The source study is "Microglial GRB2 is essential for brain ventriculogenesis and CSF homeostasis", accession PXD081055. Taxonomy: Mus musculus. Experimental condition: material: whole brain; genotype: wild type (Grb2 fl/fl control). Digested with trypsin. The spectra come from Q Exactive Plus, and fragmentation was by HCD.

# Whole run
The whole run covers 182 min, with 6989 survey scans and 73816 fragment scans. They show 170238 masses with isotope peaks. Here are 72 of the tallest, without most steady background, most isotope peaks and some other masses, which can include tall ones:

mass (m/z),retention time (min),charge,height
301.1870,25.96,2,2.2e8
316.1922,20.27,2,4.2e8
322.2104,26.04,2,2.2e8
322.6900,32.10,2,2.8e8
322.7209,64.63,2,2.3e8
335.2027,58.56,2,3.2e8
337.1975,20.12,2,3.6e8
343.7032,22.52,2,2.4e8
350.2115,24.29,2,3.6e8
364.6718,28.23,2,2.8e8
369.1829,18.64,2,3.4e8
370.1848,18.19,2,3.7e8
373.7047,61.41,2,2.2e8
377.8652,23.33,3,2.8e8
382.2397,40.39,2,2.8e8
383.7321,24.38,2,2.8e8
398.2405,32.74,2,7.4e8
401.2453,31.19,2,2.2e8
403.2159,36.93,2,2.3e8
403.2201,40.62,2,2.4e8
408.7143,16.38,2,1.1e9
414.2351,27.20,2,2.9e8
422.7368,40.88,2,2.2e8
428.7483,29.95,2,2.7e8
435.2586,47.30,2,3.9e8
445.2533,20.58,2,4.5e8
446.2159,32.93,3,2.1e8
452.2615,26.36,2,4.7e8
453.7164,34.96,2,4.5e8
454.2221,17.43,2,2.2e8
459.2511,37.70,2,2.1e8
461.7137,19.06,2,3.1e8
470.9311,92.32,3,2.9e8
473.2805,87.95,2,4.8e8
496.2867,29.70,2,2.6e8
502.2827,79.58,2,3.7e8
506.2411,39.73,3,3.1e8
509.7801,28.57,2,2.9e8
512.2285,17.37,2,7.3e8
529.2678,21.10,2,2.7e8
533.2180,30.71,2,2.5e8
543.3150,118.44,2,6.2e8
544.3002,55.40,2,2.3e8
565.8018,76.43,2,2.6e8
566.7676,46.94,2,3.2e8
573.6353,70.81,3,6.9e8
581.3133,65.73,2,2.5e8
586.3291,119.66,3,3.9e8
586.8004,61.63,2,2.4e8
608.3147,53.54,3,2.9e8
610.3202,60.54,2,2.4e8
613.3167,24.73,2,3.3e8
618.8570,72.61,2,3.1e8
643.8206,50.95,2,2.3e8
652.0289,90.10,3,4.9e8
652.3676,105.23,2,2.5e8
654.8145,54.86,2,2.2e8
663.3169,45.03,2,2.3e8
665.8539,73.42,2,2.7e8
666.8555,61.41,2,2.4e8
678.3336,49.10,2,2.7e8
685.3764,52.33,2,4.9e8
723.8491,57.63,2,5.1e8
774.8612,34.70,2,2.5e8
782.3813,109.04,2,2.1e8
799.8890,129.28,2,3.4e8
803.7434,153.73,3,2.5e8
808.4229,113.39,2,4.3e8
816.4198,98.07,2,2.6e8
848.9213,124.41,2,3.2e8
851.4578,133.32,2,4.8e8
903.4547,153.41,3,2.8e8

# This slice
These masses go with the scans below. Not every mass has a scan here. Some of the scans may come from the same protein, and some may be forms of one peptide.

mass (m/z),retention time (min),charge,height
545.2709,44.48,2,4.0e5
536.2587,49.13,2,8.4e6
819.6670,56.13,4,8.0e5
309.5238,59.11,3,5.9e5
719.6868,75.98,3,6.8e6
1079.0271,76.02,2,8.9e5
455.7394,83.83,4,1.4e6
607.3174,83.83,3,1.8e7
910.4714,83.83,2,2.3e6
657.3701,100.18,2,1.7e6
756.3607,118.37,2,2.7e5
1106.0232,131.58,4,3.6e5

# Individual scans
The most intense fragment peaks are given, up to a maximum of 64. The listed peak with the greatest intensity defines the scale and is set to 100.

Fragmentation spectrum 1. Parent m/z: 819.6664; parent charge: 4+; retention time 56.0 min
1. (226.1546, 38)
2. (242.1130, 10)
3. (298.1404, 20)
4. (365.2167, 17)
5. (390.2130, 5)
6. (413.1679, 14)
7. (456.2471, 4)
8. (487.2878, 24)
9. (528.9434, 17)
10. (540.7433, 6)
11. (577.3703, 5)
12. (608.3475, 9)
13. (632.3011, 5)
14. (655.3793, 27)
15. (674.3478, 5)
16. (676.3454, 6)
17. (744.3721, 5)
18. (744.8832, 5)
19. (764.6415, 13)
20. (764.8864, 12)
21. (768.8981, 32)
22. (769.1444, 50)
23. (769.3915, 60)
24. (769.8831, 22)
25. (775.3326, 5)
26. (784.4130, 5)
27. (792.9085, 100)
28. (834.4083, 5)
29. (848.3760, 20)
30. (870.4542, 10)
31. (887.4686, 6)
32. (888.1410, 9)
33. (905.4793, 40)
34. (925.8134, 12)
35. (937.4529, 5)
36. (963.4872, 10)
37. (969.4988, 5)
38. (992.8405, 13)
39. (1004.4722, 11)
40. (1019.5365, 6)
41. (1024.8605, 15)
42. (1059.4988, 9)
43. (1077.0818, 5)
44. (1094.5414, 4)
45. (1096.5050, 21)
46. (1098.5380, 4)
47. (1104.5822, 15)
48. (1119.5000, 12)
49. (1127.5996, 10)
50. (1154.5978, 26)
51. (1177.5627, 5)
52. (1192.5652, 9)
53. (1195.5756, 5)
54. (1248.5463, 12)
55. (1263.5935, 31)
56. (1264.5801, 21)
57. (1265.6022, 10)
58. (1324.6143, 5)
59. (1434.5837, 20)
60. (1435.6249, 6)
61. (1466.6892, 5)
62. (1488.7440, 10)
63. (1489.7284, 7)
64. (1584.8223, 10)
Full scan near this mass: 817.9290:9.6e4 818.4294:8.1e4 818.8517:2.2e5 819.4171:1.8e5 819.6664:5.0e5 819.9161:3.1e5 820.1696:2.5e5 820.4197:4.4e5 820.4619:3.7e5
Suggested sequence: TTPAEN(+0.98)GVNHTASLAPKPPSQAPHSQPAPGSVK selected as M+1 (likely, 75%) / TTPAENGVN(+0.98)HTASLAPKPPSQAPHSQPAPGSVK selected as M+1 (unlikely, 15%)
Peak labels (best match): internal PGS at 242.1130, internal PAE at 298.1404, internal PAEN(+0.98) at 413.1679, y5 at 487.2878, y16(3+) at 528.9434, y7 at 655.3793, y15(2+) at 744.3721, y31(4+) at 768.8981, y31(4+)+i at 769.1444, y31(4+)+2i at 769.3915, y16(2+) at 792.9085, y27(3+) at 887.4686, y18(2+) at 905.4793, y28(3+) at 925.8134, y31(3+) at 1024.8605, y11 at 1104.5822, y16 at 1584.8223

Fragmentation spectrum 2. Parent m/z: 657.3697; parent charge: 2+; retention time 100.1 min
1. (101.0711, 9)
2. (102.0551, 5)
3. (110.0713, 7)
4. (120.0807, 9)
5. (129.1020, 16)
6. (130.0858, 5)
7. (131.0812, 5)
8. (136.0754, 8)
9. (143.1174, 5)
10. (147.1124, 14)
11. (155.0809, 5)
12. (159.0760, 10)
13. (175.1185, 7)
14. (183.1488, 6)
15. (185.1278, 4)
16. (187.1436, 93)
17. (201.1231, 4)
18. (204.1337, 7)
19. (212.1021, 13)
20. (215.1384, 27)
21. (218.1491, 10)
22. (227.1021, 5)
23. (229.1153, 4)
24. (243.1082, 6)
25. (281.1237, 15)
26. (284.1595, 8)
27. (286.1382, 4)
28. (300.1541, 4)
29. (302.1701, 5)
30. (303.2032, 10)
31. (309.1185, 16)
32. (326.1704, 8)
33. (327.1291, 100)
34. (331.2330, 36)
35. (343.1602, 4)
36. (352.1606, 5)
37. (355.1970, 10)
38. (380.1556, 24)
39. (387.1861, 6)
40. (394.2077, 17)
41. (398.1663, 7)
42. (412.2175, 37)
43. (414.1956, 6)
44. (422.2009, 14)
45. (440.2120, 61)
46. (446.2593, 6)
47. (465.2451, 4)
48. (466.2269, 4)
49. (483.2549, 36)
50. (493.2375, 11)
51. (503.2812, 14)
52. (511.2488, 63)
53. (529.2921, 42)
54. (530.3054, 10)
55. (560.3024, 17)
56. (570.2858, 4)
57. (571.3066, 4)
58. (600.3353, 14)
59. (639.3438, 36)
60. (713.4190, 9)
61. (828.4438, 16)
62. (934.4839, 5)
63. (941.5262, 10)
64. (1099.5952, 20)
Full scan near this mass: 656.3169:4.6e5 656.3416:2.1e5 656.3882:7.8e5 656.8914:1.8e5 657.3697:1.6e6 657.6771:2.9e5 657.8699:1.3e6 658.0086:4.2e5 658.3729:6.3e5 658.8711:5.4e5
Suggested sequence: TISALDLAPEVGK (confident, 99%)
Peak labels: Imm-E at 102.0551, y1-18 at 129.1020, y1-17 at 130.0858, y1 at 147.1124, a2 at 187.1436, y2 at 204.1337, b2 at 215.1384, b3-18 at 284.1595, internal EVG at 286.1382, internal ALD at 300.1541, b3 at 302.1701, y3 at 303.2032, internal PEV at 326.1704, b4-18 at 355.1970, internal SALD at 387.1861, y5 at 529.2921, y6 at 600.3353, y7 at 713.4190, y8 at 828.4438, y9 at 941.5262, y11 at 1099.5952

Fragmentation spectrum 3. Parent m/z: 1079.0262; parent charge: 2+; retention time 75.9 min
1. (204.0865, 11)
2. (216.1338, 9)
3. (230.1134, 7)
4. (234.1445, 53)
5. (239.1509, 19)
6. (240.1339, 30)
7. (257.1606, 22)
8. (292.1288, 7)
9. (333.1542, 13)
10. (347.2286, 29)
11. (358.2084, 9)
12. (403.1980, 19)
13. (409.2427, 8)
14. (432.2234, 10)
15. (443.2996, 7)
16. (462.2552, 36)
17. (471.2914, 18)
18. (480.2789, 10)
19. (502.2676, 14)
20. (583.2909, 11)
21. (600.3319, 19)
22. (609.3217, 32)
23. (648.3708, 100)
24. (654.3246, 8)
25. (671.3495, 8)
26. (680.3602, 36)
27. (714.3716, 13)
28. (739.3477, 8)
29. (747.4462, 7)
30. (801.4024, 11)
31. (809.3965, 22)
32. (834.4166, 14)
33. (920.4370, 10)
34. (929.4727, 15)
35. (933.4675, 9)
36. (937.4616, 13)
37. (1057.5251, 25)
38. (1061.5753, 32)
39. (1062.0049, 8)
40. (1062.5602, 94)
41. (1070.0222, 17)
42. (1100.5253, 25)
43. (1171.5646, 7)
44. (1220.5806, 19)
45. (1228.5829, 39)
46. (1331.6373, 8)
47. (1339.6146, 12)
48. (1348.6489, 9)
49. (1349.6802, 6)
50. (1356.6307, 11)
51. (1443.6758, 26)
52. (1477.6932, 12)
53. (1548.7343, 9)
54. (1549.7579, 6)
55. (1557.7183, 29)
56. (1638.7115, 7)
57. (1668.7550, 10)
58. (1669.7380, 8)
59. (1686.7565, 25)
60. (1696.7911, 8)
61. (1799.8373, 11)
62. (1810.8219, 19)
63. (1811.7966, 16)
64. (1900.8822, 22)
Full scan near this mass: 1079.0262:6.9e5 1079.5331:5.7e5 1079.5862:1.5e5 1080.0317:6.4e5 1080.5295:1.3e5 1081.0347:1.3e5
Suggested sequence: KQTIENSQGAYQEAFDISK (confident, 99%)
Peak labels: y2-18 at 216.1338, internal QT at 230.1134, y2 at 234.1445, b2-18 at 239.1509, b2-17 at 240.1339, b2 at 257.1606, internal YQ at 292.1288, y3 at 347.2286, b3 at 358.2084, a4 at 443.2996, y4 at 462.2552, b4 at 471.2914, b5 at 600.3319, y5 at 609.3217, y6 at 680.3602, b6 at 714.3716, b13(2+) at 739.3477, b7 at 801.4024, y7 at 809.3965, y8-17 at 920.4370, b8 at 929.4727, y8 at 937.4616, b10 at 1057.5251, precursor-18(2+) at 1070.0222, y9 at 1100.5253, y10 at 1171.5646, b11 at 1220.5806, y11 at 1228.5829, y12-17 at 1339.6146, b12 at 1348.6489, y12 at 1356.6307, y13 at 1443.6758, b13 at 1477.6932, b14 at 1548.7343, y14 at 1557.7183, y15-18 at 1668.7550, y15-17 at 1669.7380, y15 at 1686.7565, y16 at 1799.8373, b16 at 1810.8219, y17 at 1900.8822

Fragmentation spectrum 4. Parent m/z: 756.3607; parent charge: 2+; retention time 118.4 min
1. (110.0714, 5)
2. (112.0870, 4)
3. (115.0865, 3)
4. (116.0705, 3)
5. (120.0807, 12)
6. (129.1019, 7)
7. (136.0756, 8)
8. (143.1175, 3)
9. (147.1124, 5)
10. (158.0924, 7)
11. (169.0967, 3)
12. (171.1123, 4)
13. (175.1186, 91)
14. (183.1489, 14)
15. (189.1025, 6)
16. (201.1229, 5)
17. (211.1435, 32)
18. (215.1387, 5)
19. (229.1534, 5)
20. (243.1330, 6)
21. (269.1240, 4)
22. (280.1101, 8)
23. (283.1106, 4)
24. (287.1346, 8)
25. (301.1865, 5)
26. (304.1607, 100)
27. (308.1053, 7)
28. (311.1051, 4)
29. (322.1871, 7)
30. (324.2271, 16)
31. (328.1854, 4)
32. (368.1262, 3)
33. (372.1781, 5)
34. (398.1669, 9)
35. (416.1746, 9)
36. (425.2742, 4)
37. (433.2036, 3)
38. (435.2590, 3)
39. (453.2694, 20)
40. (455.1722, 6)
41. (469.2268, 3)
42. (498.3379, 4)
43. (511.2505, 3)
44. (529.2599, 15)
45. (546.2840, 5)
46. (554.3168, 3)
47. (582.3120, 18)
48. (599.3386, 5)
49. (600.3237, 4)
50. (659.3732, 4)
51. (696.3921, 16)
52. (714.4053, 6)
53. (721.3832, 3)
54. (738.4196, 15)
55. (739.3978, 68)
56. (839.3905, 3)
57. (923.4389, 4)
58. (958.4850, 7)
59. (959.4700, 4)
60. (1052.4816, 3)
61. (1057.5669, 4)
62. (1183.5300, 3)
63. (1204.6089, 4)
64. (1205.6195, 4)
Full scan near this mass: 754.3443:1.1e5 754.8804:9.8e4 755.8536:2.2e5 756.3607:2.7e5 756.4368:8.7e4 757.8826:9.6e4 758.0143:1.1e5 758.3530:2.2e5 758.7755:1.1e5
Suggested sequence: C(+57.02)FFVDESEPLLR (probable, 95%)
Peak labels: Imm-R-17 at 112.0870, Imm-F at 120.0807, y1-17 at 158.0924, y1 at 175.1186, a2 at 280.1101, b2 at 308.1053, internal PLL at 324.2271, internal EPLL at 453.2694, b3 at 455.1722, y4 at 498.3379, y6-18 at 696.3921, y6 at 714.4053, y8 at 958.4850, y9 at 1057.5669, y10 at 1204.6089, y10+i at 1205.6195

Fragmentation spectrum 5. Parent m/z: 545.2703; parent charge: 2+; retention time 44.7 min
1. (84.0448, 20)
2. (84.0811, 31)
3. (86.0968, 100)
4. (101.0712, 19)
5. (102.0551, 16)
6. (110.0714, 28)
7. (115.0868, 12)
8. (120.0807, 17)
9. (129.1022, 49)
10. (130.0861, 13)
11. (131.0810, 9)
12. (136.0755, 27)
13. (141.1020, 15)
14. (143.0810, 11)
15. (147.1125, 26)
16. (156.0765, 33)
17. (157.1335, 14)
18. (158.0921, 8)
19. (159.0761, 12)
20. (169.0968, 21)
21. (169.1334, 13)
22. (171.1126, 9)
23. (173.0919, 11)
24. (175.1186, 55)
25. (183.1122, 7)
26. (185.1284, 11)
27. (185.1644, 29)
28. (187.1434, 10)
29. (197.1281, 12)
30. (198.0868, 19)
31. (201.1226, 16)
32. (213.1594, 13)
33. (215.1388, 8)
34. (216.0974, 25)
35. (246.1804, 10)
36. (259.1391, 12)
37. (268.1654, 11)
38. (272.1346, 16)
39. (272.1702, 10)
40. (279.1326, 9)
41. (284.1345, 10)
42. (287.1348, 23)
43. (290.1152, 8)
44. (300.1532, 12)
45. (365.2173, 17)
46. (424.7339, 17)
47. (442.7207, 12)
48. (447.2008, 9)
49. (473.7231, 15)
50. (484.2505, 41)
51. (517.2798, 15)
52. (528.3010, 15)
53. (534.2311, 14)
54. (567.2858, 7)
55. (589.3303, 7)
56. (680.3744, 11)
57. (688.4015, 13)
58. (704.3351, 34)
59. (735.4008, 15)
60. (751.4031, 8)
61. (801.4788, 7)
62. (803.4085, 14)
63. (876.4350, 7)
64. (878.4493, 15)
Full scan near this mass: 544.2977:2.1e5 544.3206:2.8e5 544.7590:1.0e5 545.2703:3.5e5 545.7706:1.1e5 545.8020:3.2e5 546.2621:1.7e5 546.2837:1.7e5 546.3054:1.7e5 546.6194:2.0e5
Suggested sequence: ASGAVGLSYGAH (confident, 99%)
Peak labels: Imm-L/I at 86.0968, Imm-H at 110.0714, a2 at 131.0810, Imm-Y at 136.0755, y1 at 156.0765, b2 at 159.0761, b3-18 at 198.0868, b3 at 216.0974, a4 at 259.1391, y3 at 284.1345, b4 at 287.1348, y4 at 447.2008, y5 at 534.2311, y7 at 704.3351, y8 at 803.4085

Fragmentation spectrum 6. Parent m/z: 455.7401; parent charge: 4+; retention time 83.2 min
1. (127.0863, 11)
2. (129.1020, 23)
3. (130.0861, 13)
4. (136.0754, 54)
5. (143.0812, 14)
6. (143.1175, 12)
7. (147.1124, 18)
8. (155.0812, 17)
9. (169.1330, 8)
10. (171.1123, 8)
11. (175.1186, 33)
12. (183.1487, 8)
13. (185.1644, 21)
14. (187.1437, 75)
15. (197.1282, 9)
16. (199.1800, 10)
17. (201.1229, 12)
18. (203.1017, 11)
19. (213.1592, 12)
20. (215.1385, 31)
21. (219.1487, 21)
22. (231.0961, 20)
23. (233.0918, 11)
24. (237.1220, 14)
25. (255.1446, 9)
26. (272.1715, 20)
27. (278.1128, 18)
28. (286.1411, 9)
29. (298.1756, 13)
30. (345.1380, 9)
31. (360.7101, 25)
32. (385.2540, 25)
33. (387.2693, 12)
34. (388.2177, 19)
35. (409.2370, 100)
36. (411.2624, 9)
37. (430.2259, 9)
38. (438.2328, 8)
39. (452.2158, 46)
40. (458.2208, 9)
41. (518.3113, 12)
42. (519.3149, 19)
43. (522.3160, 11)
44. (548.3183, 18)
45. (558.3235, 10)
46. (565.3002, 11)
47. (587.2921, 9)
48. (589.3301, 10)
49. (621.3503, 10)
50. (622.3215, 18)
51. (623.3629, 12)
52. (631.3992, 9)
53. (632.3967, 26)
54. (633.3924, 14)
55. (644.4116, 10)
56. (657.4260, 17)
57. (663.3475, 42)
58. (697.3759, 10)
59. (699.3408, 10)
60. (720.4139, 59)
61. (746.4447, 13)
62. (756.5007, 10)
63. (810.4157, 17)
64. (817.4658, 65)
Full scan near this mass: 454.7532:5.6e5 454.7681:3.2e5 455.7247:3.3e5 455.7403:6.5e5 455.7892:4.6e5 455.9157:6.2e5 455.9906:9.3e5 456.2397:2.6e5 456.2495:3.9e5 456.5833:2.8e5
Suggested sequence: AASDIAMTELPPTHPIR (confident, 98%)
Peak labels: b2 at 143.0812, y1 at 175.1186, b4 at 345.1380, y6(2+) at 360.7101, y3 at 385.2540, y7(2+) at 409.2370, a5 at 430.2259, b5 at 458.2208, y4 at 522.3160, y5 at 623.3629, y6 at 720.4139, y7 at 817.4658

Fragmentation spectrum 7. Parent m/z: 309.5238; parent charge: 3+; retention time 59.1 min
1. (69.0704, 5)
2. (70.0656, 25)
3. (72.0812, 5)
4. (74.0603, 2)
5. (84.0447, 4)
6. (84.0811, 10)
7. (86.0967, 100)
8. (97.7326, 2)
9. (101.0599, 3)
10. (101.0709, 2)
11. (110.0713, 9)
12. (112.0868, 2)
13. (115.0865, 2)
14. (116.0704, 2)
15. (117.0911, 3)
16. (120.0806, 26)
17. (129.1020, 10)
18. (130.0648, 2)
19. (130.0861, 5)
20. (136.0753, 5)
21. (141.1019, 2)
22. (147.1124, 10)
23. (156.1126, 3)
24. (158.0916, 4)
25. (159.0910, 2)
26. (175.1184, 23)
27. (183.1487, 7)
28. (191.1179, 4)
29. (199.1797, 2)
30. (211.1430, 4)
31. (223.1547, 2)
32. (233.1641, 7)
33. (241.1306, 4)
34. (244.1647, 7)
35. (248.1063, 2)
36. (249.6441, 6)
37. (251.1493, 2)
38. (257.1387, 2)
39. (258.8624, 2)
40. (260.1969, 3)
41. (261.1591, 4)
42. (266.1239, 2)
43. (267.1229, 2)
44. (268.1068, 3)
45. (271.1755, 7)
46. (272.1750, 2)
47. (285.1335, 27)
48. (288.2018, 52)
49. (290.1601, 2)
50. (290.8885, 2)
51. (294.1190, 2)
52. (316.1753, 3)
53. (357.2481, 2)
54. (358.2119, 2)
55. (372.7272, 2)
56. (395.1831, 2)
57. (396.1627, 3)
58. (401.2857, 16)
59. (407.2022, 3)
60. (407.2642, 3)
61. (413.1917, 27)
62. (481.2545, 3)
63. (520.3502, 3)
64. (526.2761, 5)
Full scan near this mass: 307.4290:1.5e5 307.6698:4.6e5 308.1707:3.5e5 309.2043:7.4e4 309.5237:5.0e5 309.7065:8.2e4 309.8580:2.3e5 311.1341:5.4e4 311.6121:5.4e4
Suggested sequence: FHQLILR (confident, 98%)
Peak labels: Imm-Q-17 at 84.0447, Imm-L/I at 86.0967, Imm-Q at 101.0709, Imm-H at 110.0713, Imm-R-17 at 112.0868, Imm-F at 120.0806, y1-17 at 158.0916, y1 at 175.1184, a2 at 257.1387, internal HQ at 266.1239, b2-18 at 267.1229, y2-17 at 271.1755, b2 at 285.1335, y2 at 288.2018, b3-18 at 395.1831, b3-17 at 396.1627, y3 at 401.2857, b3 at 413.1917, b4 at 526.2761

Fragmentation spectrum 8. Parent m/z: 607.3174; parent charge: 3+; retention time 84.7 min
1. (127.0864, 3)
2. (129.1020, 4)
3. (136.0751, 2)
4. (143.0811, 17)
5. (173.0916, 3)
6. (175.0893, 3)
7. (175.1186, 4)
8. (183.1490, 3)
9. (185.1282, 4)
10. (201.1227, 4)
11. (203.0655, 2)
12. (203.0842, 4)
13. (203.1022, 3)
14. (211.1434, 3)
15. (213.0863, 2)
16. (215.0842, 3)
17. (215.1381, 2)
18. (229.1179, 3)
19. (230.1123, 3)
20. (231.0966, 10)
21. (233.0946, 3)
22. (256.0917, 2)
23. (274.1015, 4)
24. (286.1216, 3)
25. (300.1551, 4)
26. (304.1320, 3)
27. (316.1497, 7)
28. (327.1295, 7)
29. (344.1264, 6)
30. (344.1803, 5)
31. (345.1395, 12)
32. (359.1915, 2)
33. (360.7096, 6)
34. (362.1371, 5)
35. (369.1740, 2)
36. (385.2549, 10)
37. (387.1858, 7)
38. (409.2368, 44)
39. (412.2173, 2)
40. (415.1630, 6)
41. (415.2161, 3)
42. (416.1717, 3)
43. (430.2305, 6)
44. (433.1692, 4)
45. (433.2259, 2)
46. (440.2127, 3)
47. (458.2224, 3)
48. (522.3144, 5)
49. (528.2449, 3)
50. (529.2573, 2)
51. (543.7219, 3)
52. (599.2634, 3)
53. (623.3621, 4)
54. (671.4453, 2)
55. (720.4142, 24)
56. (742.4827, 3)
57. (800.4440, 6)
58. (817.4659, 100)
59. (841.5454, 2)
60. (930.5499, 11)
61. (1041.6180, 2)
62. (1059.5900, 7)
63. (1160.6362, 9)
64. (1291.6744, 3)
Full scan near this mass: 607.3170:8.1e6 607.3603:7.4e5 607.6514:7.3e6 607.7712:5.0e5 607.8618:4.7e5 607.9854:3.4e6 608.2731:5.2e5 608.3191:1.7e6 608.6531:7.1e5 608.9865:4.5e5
Same neutral mass as scan 6, in a different charge state. The peaks in common include that scan's y1, y3, y4, y5, y6, y6(2+), y7 and y7(2+).
Suggested sequence: AASDIAMTELPPTHPIR (confident, 99%)
Peak labels: b2 at 143.0811, internal AM-28 at 175.0893, y1 at 175.1186, internal LP-28 at 183.1490, internal IA at 185.1282, internal DI-28 at 201.1227, internal SD at 203.0655, internal AM at 203.0842, internal TE-28 at 203.1022, internal LP at 211.1434, internal TE-18 at 213.0863, internal MT-18 at 215.0842, internal DI at 229.1179, b3 at 230.1123, internal TE at 231.0966, internal MT at 233.0946, internal ASD-18 at 256.0917, internal ASD at 274.1015, internal AMT-18 at 286.1216, internal DIA at 300.1551, internal AMT at 304.1320, internal SDI at 316.1497, b4-18 at 327.1295, internal MTE-18 at 344.1264, internal TEL at 344.1803, b4 at 345.1395, y6(2+) at 360.7096, internal MTE at 362.1371, y3 at 385.2549, internal ASDI at 387.1858, y7(2+) at 409.2368, a5 at 430.2305, b5-18 at 440.2127, b5 at 458.2224, y4 at 522.3144, b6 at 529.2573, y5 at 623.3621, y6 at 720.4142, y7-17 at 800.4440, y7 at 817.4659, y8 at 930.5499, y9 at 1059.5900, y10 at 1160.6362, y11 at 1291.6744

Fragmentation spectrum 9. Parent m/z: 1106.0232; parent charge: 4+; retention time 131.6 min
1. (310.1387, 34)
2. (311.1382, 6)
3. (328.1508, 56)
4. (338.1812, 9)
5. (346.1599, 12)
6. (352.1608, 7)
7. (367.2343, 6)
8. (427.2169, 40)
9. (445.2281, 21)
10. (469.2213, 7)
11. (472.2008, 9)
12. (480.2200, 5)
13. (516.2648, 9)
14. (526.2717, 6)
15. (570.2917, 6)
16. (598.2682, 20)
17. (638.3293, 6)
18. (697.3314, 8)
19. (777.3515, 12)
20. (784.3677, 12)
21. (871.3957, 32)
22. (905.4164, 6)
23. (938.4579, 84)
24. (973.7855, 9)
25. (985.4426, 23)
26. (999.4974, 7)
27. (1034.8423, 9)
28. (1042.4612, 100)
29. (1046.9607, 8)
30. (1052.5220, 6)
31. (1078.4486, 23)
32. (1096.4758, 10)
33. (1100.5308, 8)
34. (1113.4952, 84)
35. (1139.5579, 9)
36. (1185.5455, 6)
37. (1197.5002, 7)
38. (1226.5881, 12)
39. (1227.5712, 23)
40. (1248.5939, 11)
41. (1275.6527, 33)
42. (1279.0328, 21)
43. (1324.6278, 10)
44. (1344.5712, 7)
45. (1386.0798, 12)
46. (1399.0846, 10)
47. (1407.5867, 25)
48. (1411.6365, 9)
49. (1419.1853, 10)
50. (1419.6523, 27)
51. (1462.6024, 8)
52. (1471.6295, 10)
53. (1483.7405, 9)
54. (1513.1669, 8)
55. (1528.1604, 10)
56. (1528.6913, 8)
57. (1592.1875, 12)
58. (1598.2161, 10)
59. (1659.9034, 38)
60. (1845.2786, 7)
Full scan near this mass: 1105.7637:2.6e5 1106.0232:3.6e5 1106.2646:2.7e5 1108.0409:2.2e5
Suggested sequence: LDLNEDM(+15.99)SQPLSHYFINSSHNTYLTAGQLAGNSSVEMYR selected as M+2 (likely, 70%) / LDLN(+0.98)EDM(+15.99)SQPLSHYFINSSHNTYLTAGQLAGNSSVEMYR selected as M+1 (unlikely, 5%) / LDLNEDM(+15.99)SQPLSHYFINSSHN(+0.98)TYLTAGQLAGNSSVEMYR selected as M+1 (unlikely, 5%) / LDLNEDM(+15.99)SQPLSHYFIN(+0.98)SSHNTYLTAGQLAGNSSVEMYR selected as M+1 (unlikely, 5%)
Peak labels (best match): y2 at 338.1812, y3 at 469.2213, internal DLNE at 472.2008, y4 at 598.2682, y5 at 697.3314, y6 at 784.3677, y7 at 871.3957, y8 at 985.4426, y9 at 1042.4612, y10-17 at 1096.4758, y10 at 1113.4952, y11 at 1226.5881

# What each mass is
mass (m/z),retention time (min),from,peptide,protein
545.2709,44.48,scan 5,ASGAVGLSYGAH,Ivd
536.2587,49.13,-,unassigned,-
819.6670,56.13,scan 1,TTPAEN(+0.98)GVNHTASLAPKPPSQAPHSQPAPGSVK selected as M+1 (uncertain),Plcb1
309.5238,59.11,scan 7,FHQLILR,Mras
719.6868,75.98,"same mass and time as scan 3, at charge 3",KQTIENSQGAYQEAFDISK,Ywhaq
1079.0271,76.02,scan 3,KQTIENSQGAYQEAFDISK,Ywhaq
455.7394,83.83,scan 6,AASDIAMTELPPTHPIR,Ywhae
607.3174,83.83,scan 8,AASDIAMTELPPTHPIR,Ywhae
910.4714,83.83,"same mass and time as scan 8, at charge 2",AASDIAMTELPPTHPIR,Ywhae
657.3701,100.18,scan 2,TISALDLAPEVGK,Wdr54
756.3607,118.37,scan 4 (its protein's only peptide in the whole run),C(+57.02)FFVDESEPLLR,Tnfrsf21 (rests on one peptide)
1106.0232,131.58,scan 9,LDLNEDM(+15.99)SQPLSHYFINSSHNTYLTAGQLAGNSSVEMYR selected as M+2 (uncertain),Plcb1

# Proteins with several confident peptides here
- Scans 1 and 9: 2 peptides of 1-phosphatidylinositol 4,5-bisphosphate phosphodiesterase beta-1 (Plcb1, Q9Z1B3). These scans cover residues 312-350 and 857-889 of its 1216 residues.